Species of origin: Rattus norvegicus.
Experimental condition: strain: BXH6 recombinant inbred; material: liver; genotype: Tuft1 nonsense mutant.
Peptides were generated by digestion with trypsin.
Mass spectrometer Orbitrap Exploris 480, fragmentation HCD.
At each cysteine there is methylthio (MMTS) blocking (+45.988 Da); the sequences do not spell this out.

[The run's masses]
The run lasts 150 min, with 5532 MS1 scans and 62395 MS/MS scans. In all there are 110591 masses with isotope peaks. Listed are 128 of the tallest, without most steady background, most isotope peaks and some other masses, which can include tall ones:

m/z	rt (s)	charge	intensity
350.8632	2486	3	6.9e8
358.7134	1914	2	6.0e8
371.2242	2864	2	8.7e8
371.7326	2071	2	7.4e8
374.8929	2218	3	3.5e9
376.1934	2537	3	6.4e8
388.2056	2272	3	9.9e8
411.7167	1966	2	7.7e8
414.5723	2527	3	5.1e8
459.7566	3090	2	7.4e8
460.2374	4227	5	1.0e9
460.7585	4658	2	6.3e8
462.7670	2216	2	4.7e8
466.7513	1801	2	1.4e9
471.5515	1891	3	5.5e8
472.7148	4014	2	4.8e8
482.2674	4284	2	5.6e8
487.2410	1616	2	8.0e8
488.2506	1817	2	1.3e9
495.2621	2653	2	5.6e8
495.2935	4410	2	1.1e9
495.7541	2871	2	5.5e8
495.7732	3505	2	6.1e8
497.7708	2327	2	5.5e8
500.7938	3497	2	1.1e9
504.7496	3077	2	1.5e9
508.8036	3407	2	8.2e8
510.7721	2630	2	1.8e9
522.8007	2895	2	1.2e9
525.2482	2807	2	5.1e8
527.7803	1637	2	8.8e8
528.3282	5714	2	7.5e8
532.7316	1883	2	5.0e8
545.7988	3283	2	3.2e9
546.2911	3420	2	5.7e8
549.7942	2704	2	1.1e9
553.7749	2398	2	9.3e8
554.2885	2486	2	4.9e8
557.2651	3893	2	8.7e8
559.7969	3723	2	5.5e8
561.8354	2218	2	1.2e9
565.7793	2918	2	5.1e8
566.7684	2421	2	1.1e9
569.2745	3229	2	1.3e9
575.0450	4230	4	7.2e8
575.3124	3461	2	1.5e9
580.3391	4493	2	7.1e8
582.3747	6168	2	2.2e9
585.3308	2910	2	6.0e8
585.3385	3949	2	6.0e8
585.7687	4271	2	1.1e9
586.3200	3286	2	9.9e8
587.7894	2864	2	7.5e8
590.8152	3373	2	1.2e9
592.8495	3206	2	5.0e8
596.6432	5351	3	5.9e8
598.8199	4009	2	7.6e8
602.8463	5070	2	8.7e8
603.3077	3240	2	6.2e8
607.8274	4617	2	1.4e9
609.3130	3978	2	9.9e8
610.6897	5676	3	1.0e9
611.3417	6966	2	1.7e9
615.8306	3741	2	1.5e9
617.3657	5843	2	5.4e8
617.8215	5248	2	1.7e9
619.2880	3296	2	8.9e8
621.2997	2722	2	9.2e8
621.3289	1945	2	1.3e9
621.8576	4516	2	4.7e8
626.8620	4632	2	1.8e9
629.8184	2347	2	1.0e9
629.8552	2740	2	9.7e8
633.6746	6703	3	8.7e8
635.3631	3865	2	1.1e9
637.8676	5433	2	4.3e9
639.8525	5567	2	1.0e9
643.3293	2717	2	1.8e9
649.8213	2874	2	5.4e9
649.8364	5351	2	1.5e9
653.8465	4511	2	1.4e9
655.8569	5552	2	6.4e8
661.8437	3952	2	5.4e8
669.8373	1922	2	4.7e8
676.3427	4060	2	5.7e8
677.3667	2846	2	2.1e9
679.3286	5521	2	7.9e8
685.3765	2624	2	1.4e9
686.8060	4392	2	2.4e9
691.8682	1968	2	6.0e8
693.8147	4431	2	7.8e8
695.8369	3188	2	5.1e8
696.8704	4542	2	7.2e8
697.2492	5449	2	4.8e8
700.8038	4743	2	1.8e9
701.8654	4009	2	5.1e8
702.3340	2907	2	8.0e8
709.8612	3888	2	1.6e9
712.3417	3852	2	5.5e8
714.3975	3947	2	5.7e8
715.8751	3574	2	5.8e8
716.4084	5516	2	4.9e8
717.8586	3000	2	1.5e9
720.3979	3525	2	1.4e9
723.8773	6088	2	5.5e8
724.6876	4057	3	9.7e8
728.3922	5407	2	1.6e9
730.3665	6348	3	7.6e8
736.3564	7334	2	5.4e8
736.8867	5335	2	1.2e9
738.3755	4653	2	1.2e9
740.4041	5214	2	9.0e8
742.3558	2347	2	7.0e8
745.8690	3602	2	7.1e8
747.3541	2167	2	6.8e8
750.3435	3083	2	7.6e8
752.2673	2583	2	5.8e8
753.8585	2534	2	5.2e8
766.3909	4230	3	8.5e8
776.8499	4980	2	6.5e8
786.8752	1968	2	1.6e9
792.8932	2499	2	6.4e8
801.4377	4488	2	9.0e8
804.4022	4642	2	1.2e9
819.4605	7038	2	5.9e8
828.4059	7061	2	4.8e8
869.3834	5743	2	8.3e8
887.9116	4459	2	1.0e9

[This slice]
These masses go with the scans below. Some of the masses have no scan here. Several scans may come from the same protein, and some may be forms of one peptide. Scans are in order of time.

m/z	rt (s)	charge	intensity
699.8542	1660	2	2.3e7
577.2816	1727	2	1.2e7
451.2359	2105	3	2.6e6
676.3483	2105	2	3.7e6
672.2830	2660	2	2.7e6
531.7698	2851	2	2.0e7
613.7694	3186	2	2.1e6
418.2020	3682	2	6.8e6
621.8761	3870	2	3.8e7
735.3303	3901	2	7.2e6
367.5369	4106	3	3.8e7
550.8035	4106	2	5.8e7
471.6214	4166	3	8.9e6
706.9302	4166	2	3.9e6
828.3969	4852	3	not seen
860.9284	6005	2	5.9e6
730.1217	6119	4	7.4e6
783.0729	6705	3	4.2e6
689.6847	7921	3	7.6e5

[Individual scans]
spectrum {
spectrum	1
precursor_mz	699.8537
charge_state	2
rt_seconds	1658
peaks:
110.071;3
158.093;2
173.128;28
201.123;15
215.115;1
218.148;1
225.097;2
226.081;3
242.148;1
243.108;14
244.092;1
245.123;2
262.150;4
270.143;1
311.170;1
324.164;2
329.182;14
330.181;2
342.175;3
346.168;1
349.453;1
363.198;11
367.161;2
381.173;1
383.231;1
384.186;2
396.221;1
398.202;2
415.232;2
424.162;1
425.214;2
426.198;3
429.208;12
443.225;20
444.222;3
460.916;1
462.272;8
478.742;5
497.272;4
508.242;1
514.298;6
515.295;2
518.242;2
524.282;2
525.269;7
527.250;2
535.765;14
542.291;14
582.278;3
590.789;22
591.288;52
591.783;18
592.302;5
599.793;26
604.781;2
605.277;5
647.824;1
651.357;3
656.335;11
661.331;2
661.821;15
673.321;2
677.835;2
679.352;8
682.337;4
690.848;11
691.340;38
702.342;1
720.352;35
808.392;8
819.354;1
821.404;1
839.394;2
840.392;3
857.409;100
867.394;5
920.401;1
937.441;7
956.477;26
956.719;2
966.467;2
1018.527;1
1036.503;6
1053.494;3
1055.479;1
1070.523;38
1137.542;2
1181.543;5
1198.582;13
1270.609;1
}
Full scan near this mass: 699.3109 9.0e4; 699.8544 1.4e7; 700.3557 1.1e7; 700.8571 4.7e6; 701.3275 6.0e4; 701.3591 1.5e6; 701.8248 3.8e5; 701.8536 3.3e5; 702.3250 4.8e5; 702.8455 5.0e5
Proposed sequence: SLQNVHEEVTSR (confidence 99%)
Source protein: a variant or close relative of Arsenite methyltransferase (As3mt, Q8VHT6)
Assignments:
- y2, 262.150
- y3, 363.198
- y6, 720.352
- y7, 857.409
- y7^2, 429.208
- y8, 956.477
- y8^2, 478.742
- y9, 1070.523
- y9^2, 535.765
- y10, 1198.582
- y10^2, 599.793
- y11^2, 656.335
- b2, 201.123
- b3, 329.182
- b4, 443.225
- b5, 542.291
- b6, 679.352
- b7, 808.392
- b8, 937.441
- b9, 1036.503
- b10, 1137.542
- y1-NH3, 158.093
- y2-NH3, 245.123
- y3-NH3, 346.168
- y6-H2O, 702.342
- y7-H2O, 839.394
- y9-NH3, 1053.494
- y9-NH3^2, 527.250
- y10-NH3, 1181.543
- y10-H2O^2, 590.789
- y11-NH3^2, 647.824
- b3-H2O, 311.170
- b4-H2O, 425.214
- b4-NH3, 426.198
- b5-H2O, 524.282
- b5-NH3, 525.269
- b8-NH3, 920.401
- a2, 173.128
- a4, 415.232
- a5, 514.298
- a6, 651.357
- precursor-H2O^2, 690.848
- precursor-NH3^2, 691.340
- QN-CO internal, 215.115
- LQ internal, 242.148
- QN internal, 243.108
- QNV internal, 342.175
- H immonium, 110.071

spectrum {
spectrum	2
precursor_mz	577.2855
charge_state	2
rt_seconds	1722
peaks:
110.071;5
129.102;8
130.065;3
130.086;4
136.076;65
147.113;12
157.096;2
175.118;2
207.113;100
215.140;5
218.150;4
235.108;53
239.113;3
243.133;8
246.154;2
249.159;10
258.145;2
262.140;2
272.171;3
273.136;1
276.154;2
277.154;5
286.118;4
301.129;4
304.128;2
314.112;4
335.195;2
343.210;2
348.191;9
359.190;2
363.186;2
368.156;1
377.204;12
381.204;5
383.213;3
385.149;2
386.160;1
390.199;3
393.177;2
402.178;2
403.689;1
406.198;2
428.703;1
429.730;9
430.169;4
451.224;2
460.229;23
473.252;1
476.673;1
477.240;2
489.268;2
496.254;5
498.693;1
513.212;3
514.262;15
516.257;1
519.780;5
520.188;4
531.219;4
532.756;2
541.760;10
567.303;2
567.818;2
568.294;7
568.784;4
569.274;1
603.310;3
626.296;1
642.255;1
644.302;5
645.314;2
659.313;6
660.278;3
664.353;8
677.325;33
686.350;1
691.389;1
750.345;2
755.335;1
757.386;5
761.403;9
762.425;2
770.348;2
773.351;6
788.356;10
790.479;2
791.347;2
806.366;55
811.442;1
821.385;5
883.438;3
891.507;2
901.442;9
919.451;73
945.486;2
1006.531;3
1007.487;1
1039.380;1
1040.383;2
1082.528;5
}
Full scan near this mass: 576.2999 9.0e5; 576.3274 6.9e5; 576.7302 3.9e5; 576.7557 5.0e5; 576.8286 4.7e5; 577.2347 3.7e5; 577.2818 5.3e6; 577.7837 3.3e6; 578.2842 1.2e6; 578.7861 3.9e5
Proposed sequence: AYLEYHTEK (confidence 90%)
Source protein: Arsenite methyltransferase (As3mt, Q8VHT6)
Assignments:
- y1, 147.113
- y2, 276.154
- y3, 377.204
- y4, 514.262
- y5, 677.325
- y6, 806.366
- y6^2, 403.689
- y7, 919.451
- y7^2, 460.229
- y8, 1082.528
- y8^2, 541.760
- b2, 235.108
- b3, 348.191
- b4, 477.240
- y1-H2O, 129.102
- y1-NH3, 130.086
- y2-H2O, 258.145
- y3-H2O, 359.190
- y4-H2O, 496.254
- y5-H2O, 659.313
- y6-H2O, 788.356
- y7-H2O, 901.442
- y7-H2O^2, 451.224
- y8-H2O^2, 532.756
- a2, 207.113
- LE-CO internal, 215.140
- HT internal, 239.113
- LE internal, 243.133
- YL-CO internal, 249.159
- YH-CO internal, 273.136
- YL internal, 277.154
- YH internal, 301.129
- HTE internal, 368.156
- YHT internal, 402.178
- YLE internal, 406.198
- EYH internal, 430.169
- EYHT internal, 531.219
- H immonium, 110.071
- Y immonium, 136.076

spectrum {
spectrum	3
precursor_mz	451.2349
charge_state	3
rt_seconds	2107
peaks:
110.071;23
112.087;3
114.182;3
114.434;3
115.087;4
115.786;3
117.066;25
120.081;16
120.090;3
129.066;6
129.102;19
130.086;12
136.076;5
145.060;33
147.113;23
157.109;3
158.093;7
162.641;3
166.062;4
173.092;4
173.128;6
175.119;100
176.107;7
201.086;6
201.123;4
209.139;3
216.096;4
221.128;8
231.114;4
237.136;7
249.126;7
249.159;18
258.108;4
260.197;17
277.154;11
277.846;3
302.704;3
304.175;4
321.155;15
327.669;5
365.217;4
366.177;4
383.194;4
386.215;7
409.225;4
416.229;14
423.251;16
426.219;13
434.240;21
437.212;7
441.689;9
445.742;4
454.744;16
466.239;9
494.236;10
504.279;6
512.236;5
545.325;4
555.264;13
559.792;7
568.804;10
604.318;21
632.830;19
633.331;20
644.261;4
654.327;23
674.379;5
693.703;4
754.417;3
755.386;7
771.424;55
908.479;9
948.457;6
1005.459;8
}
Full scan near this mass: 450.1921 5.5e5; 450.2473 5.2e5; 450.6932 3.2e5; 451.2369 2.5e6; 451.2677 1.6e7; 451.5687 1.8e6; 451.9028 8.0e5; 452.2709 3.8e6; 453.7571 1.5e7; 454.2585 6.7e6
Proposed sequence: SGAEVHPEGVELK (confidence 99%)
Source protein: Guanine nucleotide-exchange factor SEC12 (Preb, Q9WTV0)
Assignments:
- y1, 147.113
- y2, 260.197
- y5, 545.325
- y7, 771.424
- y7^2, 386.215
- y8, 908.479
- y8^2, 454.744
- y9^2, 504.279
- y10^2, 568.804
- y11^2, 604.318
- y12^2, 632.830
- b2, 145.060
- b3, 216.096
- y1-H2O, 129.102
- y1-NH3, 130.086
- y8-H2O^2, 445.742
- y10-H2O^2, 559.792
- a2, 117.066
- GAE internal, 258.108
- EVH internal, 366.177
- PEGV internal, 383.194
- AEVH internal, 437.212
- PEGVE internal, 512.236
- H immonium, 110.071
- y12^2+i, 633.331

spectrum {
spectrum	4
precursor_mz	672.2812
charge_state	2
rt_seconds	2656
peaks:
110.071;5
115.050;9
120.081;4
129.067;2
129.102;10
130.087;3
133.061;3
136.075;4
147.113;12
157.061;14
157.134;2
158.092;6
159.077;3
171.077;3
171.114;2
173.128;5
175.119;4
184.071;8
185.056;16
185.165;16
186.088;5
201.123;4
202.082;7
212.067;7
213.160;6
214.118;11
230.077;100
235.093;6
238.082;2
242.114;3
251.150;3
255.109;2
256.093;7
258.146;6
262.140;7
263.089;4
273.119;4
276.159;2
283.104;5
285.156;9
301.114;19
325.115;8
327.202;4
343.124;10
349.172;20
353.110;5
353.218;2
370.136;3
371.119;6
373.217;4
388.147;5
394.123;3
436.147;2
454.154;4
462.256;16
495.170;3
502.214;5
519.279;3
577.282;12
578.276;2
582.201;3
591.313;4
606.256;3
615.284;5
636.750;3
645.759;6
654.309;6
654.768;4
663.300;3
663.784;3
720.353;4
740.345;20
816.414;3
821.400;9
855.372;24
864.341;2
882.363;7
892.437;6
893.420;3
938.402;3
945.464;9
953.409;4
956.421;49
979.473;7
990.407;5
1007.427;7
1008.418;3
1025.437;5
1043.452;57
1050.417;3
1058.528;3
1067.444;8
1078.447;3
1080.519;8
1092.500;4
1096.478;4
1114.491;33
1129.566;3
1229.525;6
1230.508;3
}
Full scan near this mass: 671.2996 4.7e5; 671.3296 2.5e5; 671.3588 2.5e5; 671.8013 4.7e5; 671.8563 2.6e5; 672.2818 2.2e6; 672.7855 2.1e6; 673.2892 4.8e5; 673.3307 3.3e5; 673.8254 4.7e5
Proposed sequence: no reliable match

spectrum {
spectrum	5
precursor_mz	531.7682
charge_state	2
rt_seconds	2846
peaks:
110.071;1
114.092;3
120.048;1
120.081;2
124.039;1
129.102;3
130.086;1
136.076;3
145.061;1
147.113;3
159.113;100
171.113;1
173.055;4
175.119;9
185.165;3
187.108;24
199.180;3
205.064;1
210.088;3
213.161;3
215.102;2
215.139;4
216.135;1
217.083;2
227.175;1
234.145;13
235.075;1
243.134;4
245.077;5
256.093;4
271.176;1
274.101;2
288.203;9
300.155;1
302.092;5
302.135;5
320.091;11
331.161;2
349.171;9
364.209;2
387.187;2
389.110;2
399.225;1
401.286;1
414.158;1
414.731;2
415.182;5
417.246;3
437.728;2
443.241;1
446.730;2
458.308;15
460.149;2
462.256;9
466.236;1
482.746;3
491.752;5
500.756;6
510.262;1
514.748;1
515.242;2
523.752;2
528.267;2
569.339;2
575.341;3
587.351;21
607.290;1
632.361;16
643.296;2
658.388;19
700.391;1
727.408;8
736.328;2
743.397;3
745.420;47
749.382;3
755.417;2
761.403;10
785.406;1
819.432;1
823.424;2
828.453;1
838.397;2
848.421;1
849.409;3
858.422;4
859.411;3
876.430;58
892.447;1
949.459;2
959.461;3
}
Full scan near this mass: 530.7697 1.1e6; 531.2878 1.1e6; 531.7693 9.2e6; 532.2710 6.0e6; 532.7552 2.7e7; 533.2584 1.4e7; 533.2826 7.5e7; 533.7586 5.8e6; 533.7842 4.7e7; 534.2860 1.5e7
Proposed sequence: SVDEGLLDSK (confidence 99%)
Source protein: Guanidino acid hydrolase, mitochondrial (Agmat, Q0D2L3)
Assignments:
- y1, 147.113
- y2, 234.145
- y3, 349.171
- y4, 462.256
- y5, 575.341
- y6, 632.361
- y7, 761.403
- y8, 876.430
- b2, 187.108
- b3, 302.135
- y1-H2O, 129.102
- y1-NH3, 130.086
- y2-H2O, 216.135
- y3-H2O, 331.161
- y7-H2O, 743.397
- y8-H2O, 858.422
- y8-NH3, 859.411
- a2, 159.113
- GL internal, 171.113
- LL-CO internal, 199.180
- VD internal, 215.102
- DE-CO internal, 217.083
- LL internal, 227.175
- DE internal, 245.077
- EGL internal, 300.155
- GLLD internal, 399.225
- DEGL internal, 415.182

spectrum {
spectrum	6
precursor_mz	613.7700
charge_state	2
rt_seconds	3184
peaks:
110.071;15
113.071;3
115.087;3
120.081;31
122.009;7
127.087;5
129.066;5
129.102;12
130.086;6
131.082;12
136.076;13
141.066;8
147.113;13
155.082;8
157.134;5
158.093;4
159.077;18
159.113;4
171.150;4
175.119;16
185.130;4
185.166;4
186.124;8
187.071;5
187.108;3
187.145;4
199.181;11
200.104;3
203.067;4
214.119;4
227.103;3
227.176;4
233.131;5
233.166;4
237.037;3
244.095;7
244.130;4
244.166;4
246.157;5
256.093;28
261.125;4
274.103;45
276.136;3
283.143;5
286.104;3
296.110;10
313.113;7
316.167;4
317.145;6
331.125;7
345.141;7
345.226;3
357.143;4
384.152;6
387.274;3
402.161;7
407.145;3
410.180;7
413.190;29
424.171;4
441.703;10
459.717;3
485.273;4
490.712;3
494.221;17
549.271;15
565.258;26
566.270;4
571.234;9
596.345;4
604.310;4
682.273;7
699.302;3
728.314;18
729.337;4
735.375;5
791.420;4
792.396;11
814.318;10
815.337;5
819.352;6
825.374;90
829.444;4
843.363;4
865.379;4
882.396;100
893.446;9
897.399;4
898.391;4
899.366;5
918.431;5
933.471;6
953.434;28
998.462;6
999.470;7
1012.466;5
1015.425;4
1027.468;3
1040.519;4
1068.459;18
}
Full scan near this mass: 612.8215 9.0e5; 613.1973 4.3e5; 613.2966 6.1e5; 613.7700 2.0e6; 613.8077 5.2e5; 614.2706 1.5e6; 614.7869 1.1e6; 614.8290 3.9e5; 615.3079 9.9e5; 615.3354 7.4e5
Proposed sequence: ASDAGPYACVAR (confidence 99%)
Source protein: Myotilin (Myot, A6KUC3)
Assignments:
- y1, 175.119
- y2, 246.157
- y3, 345.226
- y4, 494.221
- y5, 565.258
- y7, 825.374
- y7^2, 413.190
- y8, 882.396
- y8^2, 441.703
- y9, 953.434
- y10, 1068.459
- b2, 159.077
- b3, 274.103
- b4, 345.141
- b5, 402.161
- y1-NH3, 158.093
- b2-H2O, 141.066
- b3-H2O, 256.093
- b5-H2O, 384.152
- a2, 131.082
- a4, 317.145
- GP-CO internal, 127.087
- AG internal, 129.066
- GP internal, 155.082
- DA internal, 187.071
- SD internal, 203.067
- PY-CO internal, 233.131
- DAG internal, 244.095
- PY internal, 261.125
- SDAG internal, 331.125
- Y immonium, 136.076

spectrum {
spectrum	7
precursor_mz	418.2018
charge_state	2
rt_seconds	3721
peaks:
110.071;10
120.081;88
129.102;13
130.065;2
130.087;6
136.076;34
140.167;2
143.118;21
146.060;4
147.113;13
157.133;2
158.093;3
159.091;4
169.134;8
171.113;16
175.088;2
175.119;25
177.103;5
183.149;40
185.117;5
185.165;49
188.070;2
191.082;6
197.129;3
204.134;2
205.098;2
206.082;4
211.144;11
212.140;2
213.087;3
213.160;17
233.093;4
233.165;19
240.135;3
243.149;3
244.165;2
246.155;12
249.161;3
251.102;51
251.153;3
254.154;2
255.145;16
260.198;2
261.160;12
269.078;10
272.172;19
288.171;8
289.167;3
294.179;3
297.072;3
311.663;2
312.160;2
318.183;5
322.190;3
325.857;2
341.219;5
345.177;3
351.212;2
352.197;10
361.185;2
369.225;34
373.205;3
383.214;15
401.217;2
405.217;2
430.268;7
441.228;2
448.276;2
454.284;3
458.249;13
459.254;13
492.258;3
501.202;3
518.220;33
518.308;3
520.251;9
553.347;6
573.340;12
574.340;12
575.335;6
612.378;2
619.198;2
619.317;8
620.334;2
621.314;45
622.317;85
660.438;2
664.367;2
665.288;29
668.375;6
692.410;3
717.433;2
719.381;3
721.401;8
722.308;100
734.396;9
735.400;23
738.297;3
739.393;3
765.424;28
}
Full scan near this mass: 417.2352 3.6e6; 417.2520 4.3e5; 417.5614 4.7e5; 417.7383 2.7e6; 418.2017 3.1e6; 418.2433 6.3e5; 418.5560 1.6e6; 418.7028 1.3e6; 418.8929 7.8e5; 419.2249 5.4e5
Proposed sequence: IGFCPPR (confidence 99%)
Source protein: Arsenite methyltransferase (As3mt, Q8VHT6)
Assignments:
- y1, 175.119
- y2, 272.172
- y3, 369.225
- y4, 518.220
- y5, 665.288
- y6, 722.308
- b2, 171.113
- b3, 318.183
- y1-NH3, 158.093
- y2-NH3, 255.145
- y3-H2O, 351.212
- y3-NH3, 352.197
- y4-NH3^2, 251.102
- a2, 143.118
- F immonium, 120.081

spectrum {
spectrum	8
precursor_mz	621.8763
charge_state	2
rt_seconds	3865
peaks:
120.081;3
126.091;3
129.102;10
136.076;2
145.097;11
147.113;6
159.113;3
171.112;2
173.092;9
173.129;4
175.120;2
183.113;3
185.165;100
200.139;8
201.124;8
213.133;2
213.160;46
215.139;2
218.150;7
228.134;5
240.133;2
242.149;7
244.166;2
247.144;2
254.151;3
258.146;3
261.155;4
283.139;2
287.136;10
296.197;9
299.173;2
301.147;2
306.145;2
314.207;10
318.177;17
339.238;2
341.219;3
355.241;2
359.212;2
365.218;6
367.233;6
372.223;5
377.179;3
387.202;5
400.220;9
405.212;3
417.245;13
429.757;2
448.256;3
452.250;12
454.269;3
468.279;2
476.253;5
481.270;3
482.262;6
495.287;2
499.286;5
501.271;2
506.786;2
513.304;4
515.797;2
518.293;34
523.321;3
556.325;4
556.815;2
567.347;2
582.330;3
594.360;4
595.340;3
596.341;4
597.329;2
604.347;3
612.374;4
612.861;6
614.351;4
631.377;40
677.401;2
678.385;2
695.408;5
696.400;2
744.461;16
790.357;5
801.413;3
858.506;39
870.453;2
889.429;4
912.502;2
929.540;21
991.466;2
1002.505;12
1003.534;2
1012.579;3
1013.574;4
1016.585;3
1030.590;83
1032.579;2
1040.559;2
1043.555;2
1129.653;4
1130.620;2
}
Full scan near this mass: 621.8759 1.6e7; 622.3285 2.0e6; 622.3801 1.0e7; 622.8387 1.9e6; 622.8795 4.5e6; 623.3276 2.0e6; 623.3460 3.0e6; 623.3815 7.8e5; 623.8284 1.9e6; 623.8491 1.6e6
Proposed sequence: LVTANIITVGNK (confidence 99%)
Source protein: Arsenite methyltransferase (As3mt, Q8VHT6)
Assignments:
- y1, 147.113
- y2, 261.155
- y3, 318.177
- y4, 417.245
- y5, 518.293
- y6, 631.377
- y7, 744.461
- y8, 858.506
- y8^2, 429.757
- y9, 929.540
- y10, 1030.590
- y10^2, 515.797
- y11, 1129.653
- b2, 213.160
- b3, 314.207
- b5, 499.286
- b6, 612.374
- y1-H2O, 129.102
- y3-NH3, 301.147
- y4-NH3, 400.220
- y5-NH3, 501.271
- y6-NH3, 614.351
- y10-H2O, 1012.579
- y11-H2O^2, 556.325
- y11-NH3^2, 556.815
- b3-H2O, 296.197
- b4-H2O, 367.233
- b5-NH3, 482.262
- b6-H2O, 594.360
- b6-NH3, 595.340
- a2, 185.165
- TA-CO internal, 145.097
- TA internal, 173.092
- VT-CO internal, 173.129
- VT-H2O internal, 183.113
- NI-CO internal, 200.139
- VT internal, 201.124
- IT internal, 215.139
- NI internal, 228.134
- TVG-H2O internal, 240.133
- TVG internal, 258.146
- TAN internal, 287.136
- ANI internal, 299.173
- NII internal, 341.219

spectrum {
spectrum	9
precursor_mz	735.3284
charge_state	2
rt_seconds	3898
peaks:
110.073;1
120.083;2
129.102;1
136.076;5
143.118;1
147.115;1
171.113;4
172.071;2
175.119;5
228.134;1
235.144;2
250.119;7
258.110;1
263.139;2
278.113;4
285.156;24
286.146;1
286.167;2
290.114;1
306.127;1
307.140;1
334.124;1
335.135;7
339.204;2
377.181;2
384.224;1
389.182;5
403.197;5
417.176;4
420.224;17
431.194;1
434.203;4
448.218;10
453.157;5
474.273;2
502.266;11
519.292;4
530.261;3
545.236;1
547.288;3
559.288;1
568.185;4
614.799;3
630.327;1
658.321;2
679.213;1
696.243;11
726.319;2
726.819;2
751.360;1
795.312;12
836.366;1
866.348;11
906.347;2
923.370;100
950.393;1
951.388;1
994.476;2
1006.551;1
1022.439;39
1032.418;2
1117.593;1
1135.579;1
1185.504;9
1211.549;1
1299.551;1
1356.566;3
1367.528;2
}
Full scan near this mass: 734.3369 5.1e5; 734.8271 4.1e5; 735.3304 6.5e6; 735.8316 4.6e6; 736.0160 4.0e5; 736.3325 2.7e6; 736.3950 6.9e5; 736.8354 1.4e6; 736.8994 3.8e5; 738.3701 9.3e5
Proposed sequence: LGNYVGAVQDCER (confidence 99%)
Source protein: Small glutamine-rich tetratricopeptide repeat-containing protein alpha (Sgta, O70593)
Assignments:
- y1, 175.119
- y3, 453.157
- y4, 568.185
- y5, 696.243
- y6, 795.312
- y7, 866.348
- y8, 923.370
- y9, 1022.439
- y10, 1185.504
- y11, 1299.551
- y12, 1356.566
- b2, 171.113
- b3, 285.156
- b4, 448.218
- b5, 547.288
- y5-NH3, 679.213
- y8-NH3, 906.347
- b4-NH3, 431.194
- b5-NH3, 530.261
- b7-NH3, 658.321
- a2, 143.118
- a4, 420.224
- a5, 519.292
- precursor-H2O^2, 726.319
- precursor-NH3^2, 726.819
- GN internal, 172.071
- VQ internal, 228.134
- YV-CO internal, 235.144
- NY-CO internal, 250.119
- YV internal, 263.139
- NY internal, 278.113
- GNY internal, 335.135
- NYV internal, 377.181
- GNYV internal, 434.203
- Y immonium, 136.076

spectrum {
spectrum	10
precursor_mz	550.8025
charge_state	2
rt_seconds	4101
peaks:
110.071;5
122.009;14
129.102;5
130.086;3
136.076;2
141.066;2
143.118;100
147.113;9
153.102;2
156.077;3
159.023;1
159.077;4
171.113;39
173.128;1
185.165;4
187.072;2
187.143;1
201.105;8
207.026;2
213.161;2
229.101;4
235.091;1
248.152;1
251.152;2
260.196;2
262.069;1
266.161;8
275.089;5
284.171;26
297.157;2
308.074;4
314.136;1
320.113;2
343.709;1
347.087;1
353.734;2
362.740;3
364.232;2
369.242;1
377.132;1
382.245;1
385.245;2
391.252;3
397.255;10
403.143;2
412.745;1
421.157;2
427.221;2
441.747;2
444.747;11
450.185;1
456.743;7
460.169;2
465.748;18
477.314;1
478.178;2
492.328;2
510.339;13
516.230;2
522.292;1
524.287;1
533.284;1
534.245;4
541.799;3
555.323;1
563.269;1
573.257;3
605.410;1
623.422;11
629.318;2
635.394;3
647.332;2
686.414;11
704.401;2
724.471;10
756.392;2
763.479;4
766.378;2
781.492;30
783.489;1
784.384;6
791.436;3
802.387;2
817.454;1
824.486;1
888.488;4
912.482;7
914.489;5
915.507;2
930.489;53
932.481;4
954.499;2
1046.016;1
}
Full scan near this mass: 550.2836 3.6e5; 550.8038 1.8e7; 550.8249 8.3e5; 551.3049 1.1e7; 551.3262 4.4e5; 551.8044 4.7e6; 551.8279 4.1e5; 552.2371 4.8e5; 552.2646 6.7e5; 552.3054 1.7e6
Proposed sequence: GLCGTILIHK (confidence 99%)
Source protein: Triokinase/FMN cyclase (Tkfc, Q4KLZ6)
Assignments:
- y1, 147.113
- y2, 284.171
- y3, 397.255
- y4, 510.339
- y5, 623.422
- y6, 724.471
- y6^2, 362.740
- y7, 781.492
- y7^2, 391.252
- y8, 930.489
- y8^2, 465.748
- y9^2, 522.292
- b2, 171.113
- b3, 320.113
- b4, 377.132
- b5, 478.178
- y1-H2O, 129.102
- y1-NH3, 130.086
- y2-H2O, 266.161
- y4-H2O, 492.328
- y6-H2O^2, 353.734
- y7-H2O, 763.479
- y7-H2O^2, 382.245
- y8-H2O, 912.482
- y8-H2O^2, 456.743
- b2-H2O, 153.102
- b5-H2O, 460.169
- b6-H2O, 573.257
- a2, 143.118
- a5, 450.185
- precursor-H2O^2, 541.799
- GT-H2O internal, 141.066
- GT internal, 159.077
- CG internal, 207.026
- IH internal, 251.152
- CGT internal, 308.074
- LIH internal, 364.232
- GTIL internal, 385.245
- LCGT internal, 421.157
- H immonium, 110.071

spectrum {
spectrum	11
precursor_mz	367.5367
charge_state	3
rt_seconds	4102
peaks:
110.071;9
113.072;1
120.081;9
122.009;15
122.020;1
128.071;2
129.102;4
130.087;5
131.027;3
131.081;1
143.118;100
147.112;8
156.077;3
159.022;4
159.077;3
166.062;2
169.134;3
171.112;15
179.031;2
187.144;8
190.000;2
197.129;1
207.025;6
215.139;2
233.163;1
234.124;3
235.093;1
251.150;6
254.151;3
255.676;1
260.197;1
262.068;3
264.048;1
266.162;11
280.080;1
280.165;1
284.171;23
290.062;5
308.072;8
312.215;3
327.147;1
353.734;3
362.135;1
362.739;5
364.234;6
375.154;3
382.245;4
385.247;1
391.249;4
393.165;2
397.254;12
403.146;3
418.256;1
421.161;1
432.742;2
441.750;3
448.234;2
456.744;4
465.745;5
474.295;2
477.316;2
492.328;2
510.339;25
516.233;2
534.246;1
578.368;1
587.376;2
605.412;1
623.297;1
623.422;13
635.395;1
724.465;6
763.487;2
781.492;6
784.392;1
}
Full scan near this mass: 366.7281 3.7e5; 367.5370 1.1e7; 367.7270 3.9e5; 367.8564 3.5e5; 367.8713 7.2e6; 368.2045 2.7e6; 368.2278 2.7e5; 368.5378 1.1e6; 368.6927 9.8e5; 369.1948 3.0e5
The same neutral mass as scan 10, at another charge and at about the same time. Recurring here: scan 10's y3, y4, y5, y6, y6^2, y7, y7^2 and y8^2.
Proposed sequence: GLCGTILIHK (confidence 99%)
Source protein: Triokinase/FMN cyclase (Tkfc, Q4KLZ6)
Assignments:
- y1, 147.112
- y2, 284.171
- y3, 397.254
- y4, 510.339
- y4^2, 255.676
- y5, 623.422
- y5^2, 312.215
- y6, 724.465
- y6^2, 362.739
- y7, 781.492
- y7^2, 391.249
- y8^2, 465.745
- b2, 171.112
- y1-H2O, 129.102
- y1-NH3, 130.087
- y2-H2O, 266.162
- y4-H2O, 492.328
- y6-H2O^2, 353.734
- y7-H2O, 763.487
- y7-H2O^2, 382.245
- y8-H2O^2, 456.744
- a2, 143.118
- GT-CO internal, 131.081
- GT internal, 159.077
- CG-CO internal, 179.031
- TI-CO internal, 187.144
- TI-H2O internal, 197.129
- CG internal, 207.025
- TI internal, 215.139
- IH internal, 251.150
- CGT-H2O internal, 290.062
- CGT internal, 308.072
- LIH internal, 364.234
- GTIL internal, 385.247
- ILIH internal, 477.316
- H immonium, 110.071

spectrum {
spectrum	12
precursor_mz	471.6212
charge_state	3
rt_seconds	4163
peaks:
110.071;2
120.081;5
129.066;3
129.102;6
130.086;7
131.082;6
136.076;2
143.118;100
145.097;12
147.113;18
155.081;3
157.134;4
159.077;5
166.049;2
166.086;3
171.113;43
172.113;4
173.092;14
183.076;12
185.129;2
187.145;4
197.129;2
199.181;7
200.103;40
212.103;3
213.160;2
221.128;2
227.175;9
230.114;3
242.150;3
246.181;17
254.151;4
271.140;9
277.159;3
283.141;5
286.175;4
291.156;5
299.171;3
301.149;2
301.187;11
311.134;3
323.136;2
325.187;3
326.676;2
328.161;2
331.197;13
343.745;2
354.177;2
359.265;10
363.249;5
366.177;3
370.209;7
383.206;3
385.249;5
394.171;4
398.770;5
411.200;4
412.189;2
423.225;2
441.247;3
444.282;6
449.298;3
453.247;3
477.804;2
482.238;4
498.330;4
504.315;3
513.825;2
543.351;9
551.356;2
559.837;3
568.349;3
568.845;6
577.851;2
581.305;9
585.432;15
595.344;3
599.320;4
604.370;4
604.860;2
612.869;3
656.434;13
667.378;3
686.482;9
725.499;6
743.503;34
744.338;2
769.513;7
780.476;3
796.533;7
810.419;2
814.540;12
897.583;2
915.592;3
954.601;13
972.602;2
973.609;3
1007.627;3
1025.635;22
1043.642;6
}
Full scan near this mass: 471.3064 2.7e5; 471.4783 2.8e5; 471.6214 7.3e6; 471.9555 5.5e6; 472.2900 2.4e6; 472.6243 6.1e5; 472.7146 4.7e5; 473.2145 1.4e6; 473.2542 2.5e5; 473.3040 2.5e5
Proposed sequence: AVAQAGTAGTLLIVK (confidence 99%)
Source protein: Triokinase/FMN cyclase (Tkfc, Q4KLZ6)
Assignments:
- y1, 147.113
- y2, 246.181
- y3, 359.265
- y5, 585.432
- y6, 686.482
- y6^2, 343.745
- y7, 743.503
- y8, 814.540
- y9, 915.592
- y10, 972.602
- y11, 1043.642
- b2, 171.113
- b3, 242.150
- b4, 370.209
- b5, 441.247
- b7, 599.320
- y1-H2O, 129.102
- y1-NH3, 130.086
- y7-H2O, 725.499
- y7-H2O^2, 363.249
- y8-H2O, 796.533
- y8-H2O^2, 398.770
- y9-H2O, 897.583
- y10-H2O, 954.601
- y10-H2O^2, 477.804
- y11-H2O, 1025.635
- y13-H2O^2, 612.869
- b7-H2O, 581.305
- b10-H2O, 810.419
- a2, 143.118
- AG internal, 129.066
- GT-CO internal, 131.082
- TA-CO internal, 145.097
- TA-H2O internal, 155.081
- GT internal, 159.077
- TA internal, 173.092
- LL-CO internal, 199.181
- AQ internal, 200.103
- AGT-H2O internal, 212.103
- IV internal, 213.160
- LL internal, 227.175
- AGT internal, 230.114
- AQA internal, 271.140
- VAQ internal, 299.171
- AGTA internal, 301.149
- AQAG internal, 328.161
- y10+i, 973.609

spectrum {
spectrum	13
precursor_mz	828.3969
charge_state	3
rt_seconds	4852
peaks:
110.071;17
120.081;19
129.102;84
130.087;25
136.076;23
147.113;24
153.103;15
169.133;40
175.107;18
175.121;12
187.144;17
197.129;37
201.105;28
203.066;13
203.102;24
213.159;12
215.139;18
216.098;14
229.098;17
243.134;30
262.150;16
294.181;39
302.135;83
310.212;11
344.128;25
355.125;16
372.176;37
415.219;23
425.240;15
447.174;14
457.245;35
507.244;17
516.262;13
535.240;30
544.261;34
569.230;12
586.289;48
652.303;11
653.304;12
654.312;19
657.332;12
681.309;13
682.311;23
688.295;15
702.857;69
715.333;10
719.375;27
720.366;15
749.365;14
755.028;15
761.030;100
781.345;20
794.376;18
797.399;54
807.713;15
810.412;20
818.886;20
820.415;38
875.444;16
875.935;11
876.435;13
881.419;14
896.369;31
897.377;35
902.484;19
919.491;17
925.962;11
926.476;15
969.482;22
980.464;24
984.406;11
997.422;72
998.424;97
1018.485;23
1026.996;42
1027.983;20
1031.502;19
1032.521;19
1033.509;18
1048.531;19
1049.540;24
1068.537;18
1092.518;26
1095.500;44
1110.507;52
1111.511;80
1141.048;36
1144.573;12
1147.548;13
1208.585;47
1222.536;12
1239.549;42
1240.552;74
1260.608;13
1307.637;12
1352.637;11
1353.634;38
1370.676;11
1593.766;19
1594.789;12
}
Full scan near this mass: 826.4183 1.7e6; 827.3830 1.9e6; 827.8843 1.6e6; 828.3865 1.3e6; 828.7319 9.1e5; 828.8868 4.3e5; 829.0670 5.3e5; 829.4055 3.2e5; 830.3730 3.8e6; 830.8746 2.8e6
Proposed sequence: TTPMDSTGVPHVLEHTVLCGSQK (confidence 90%)
Source protein: Presequence protease, mitochondrial (Pitrm1, A0A0G2K6D5)
Assignments:
- y1, 147.113
- y6, 681.309
- y8, 881.419
- y9, 1018.485
- y11, 1260.608
- y14^2, 797.399
- y16^2, 875.444
- y17^2, 925.962
- y18^2, 969.482
- y19^2, 1026.996
- y20^2, 1092.518
- y21^2, 1141.048
- y21^3, 761.030
- b2, 203.102
- y1-H2O, 129.102
- y1-NH3, 130.087
- a2, 175.107
- H immonium, 110.071

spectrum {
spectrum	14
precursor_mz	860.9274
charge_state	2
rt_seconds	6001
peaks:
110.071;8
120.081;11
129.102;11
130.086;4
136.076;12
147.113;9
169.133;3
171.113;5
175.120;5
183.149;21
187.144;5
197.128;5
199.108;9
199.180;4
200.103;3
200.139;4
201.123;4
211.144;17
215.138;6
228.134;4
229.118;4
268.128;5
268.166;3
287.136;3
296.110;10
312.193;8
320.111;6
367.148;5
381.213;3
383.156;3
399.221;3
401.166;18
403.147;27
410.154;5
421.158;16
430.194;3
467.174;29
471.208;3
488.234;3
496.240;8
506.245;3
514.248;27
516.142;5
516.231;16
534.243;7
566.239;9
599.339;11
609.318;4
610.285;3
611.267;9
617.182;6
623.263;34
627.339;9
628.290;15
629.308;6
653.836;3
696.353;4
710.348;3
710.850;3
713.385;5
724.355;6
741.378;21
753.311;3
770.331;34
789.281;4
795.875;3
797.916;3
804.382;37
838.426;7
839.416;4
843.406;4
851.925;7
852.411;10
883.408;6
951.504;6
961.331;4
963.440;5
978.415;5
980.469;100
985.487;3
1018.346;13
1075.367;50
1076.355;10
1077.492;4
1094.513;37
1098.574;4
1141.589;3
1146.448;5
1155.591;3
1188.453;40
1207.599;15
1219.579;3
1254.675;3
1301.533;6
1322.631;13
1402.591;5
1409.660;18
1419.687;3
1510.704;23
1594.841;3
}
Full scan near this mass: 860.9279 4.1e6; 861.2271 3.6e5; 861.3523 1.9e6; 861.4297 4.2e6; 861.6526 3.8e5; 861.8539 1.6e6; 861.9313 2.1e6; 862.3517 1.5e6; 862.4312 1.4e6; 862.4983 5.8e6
Proposed sequence: LPTSDLNPIFGVGNCK (confidence 99%)
Source protein: Aldehyde oxidase 3 (Aox3, Q5QE80)
Assignments:
- y1, 147.113
- y2, 296.110
- y3, 410.154
- y4, 467.174
- y5, 566.239
- y6, 623.263
- y7, 770.331
- y8, 883.408
- y9, 980.469
- y10, 1094.513
- y11, 1207.599
- y12, 1322.631
- y13, 1409.660
- y14, 1510.704
- y15^2, 804.382
- b2, 211.144
- b3, 312.193
- b4, 399.221
- b5, 514.248
- b6, 627.339
- b7, 741.378
- b8, 838.426
- b9, 951.504
- b10, 1098.574
- b11, 1155.591
- b12, 1254.675
- y1-H2O, 129.102
- y1-NH3, 130.086
- y7-NH3, 753.311
- y9-NH3, 963.440
- y10-NH3, 1077.492
- y15-NH3^2, 795.875
- b4-H2O, 381.213
- b5-H2O, 496.240
- b6-H2O, 609.318
- b7-NH3, 724.355
- a2, 183.149
- a6, 599.339
- a7, 713.385
- precursor-H2O^2, 851.925
- precursor-NH3^2, 852.411
- PT-CO internal, 171.113
- PT internal, 199.108
- LN-CO internal, 200.139
- DL-CO internal, 201.123
- LN internal, 228.134
- DL internal, 229.118
- PTSD internal, 401.166
- SDLN internal, 430.194
- PTSDLN internal, 628.290
- F immonium, 120.081
Apparently also in the isolation window: GCITIIGGGDTATCCAK (2+), giving b3 320.111, y3 367.148, b4 421.158, y4 516.142, b5 534.243, y7 789.281, y9 961.331, y10 1018.346, y11 1075.367, y12 1188.453, y13 1301.533, y14 1402.591

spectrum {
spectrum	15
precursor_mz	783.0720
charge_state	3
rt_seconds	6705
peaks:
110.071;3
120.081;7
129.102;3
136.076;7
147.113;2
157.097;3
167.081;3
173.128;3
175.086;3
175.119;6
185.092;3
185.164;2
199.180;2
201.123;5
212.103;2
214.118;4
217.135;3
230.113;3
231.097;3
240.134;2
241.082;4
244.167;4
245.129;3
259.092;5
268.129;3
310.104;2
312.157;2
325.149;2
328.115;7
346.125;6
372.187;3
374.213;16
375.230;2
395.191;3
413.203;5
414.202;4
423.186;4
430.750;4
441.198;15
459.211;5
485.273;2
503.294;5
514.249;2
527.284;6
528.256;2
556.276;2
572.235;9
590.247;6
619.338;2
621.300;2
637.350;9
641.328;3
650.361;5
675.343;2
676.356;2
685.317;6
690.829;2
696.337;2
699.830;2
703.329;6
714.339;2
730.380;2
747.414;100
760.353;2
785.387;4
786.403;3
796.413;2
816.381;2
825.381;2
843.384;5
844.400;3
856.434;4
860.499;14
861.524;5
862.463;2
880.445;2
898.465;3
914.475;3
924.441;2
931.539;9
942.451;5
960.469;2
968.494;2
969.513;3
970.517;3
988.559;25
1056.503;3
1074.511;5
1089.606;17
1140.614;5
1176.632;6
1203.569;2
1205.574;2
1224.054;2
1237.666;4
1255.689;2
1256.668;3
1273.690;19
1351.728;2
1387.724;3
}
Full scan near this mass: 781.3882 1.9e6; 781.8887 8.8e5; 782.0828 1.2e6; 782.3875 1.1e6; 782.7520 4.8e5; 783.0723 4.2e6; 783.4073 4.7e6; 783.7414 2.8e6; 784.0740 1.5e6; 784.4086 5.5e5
Proposed sequence: EESLMLGTVNPSTGALPFQSLR (confidence 99%)
Source protein: Guanidino acid hydrolase, mitochondrial (Agmat, Q0D2L3)
Assignments:
- y1, 175.119
- y3, 375.230
- y4, 503.294
- y5, 650.361
- y6, 747.414
- y6^2, 374.213
- y7, 860.499
- y7^2, 430.750
- y8, 931.539
- y9, 988.559
- y10, 1089.606
- y11, 1176.632
- y12, 1273.690
- y12^2, 637.350
- y13, 1387.724
- b2, 259.092
- b3, 346.125
- b4, 459.211
- b5, 590.247
- b6, 703.329
- b7, 760.353
- b9, 960.469
- b10, 1074.511
- y6-NH3, 730.380
- y12-H2O, 1255.689
- y12-NH3, 1256.668
- b2-H2O, 241.082
- b3-H2O, 328.115
- b4-H2O, 441.198
- b5-H2O, 572.235
- b6-H2O, 685.317
- b8-H2O, 843.384
- b9-H2O, 942.451
- b10-H2O, 1056.503
- a2, 231.097
- a6, 675.343
- PS-CO internal, 157.097
- PS-H2O internal, 167.081
- SL-CO internal, 173.128
- PS internal, 185.092
- SL internal, 201.123
- NP internal, 212.103
- VN internal, 214.118
- LM-CO internal, 217.135
- TGA internal, 230.113
- LM internal, 245.129
- GTVN internal, 372.187
- PSTGAL internal, 527.284
- F immonium, 120.081

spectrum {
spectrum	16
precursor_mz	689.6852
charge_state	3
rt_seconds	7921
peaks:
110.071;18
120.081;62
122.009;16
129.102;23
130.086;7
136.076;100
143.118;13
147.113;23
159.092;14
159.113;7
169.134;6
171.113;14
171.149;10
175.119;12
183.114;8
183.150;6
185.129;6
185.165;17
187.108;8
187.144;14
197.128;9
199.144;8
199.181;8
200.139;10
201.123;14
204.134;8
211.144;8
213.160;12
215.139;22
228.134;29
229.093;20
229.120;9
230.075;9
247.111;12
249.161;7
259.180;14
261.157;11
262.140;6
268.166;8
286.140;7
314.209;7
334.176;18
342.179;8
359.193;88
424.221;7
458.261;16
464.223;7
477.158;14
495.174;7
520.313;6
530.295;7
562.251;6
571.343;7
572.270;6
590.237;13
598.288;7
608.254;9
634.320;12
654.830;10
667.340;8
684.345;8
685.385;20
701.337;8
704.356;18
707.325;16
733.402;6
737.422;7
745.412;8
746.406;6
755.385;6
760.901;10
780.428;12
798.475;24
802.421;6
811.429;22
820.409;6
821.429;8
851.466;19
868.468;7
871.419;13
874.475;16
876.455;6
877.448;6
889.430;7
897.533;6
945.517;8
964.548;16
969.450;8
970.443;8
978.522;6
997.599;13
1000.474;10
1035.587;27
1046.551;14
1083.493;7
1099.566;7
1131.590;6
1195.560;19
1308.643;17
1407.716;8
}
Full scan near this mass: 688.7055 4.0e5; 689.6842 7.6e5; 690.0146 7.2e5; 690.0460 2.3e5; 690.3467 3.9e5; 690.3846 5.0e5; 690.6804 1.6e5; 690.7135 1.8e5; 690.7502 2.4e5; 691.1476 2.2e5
Proposed sequence: ESYDIVISNCVINLVPDK (confidence 90%)
Source protein: Arsenite methyltransferase (As3mt, Q8VHT6)
Assignments:
- y1, 147.113
- y2, 262.140
- y3, 359.193
- y4, 458.261
- y5, 571.343
- y6, 685.385
- y7, 798.475
- y8, 897.533
- y9, 1046.551
- b4, 495.174
- b5, 608.254
- b6, 707.325
- b7, 820.409
- y1-H2O, 129.102
- y1-NH3, 130.086
- y10-NH3^2, 572.270
- b4-H2O, 477.158
- b5-H2O, 590.237
- b8-H2O, 889.430
- Y immonium, 136.076

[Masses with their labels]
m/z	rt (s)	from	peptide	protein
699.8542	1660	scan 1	SLQNVHEEVTSR	a variant or close relative of As3mt
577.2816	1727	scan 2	AYLEYHTEK	As3mt
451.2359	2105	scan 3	SGAEVHPEGVELK	Preb
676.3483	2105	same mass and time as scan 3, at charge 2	SGAEVHPEGVELK	Preb
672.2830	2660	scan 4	not assigned	-
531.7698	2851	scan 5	SVDEGLLDSK	Agmat
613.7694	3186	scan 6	ASDAGPYACVAR	Myot
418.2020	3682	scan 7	IGFCPPR	As3mt
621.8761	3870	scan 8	LVTANIITVGNK	As3mt
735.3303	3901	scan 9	LGNYVGAVQDCER	Sgta
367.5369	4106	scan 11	GLCGTILIHK	Tkfc
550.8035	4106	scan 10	GLCGTILIHK	Tkfc
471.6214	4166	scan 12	AVAQAGTAGTLLIVK	Tkfc
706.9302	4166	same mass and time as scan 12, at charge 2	AVAQAGTAGTLLIVK	Tkfc
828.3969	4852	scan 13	TTPMDSTGVPHVLEHTVLCGSQK	Pitrm1
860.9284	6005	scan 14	LPTSDLNPIFGVGNCK	Aox3
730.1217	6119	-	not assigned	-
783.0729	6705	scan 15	EESLMLGTVNPSTGALPFQSLR	Agmat
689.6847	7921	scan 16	ESYDIVISNCVINLVPDK	As3mt

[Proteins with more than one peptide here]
- Scans 1, 2, 7, 8 and 16: 5 peptides of Arsenite methyltransferase (As3mt, Q8VHT6) or of its close relatives.
- Scans 5 and 15: 2 peptides of Guanidino acid hydrolase, mitochondrial (Agmat, Q0D2L3). These scans cover residues 100-121 and 209-218 of its 353 residues.
- Scans 10, 11 and 12: 2 peptides of Triokinase/FMN cyclase (Tkfc, Q4KLZ6). These scans cover residues 95-109 and 153-162 of its 578 residues.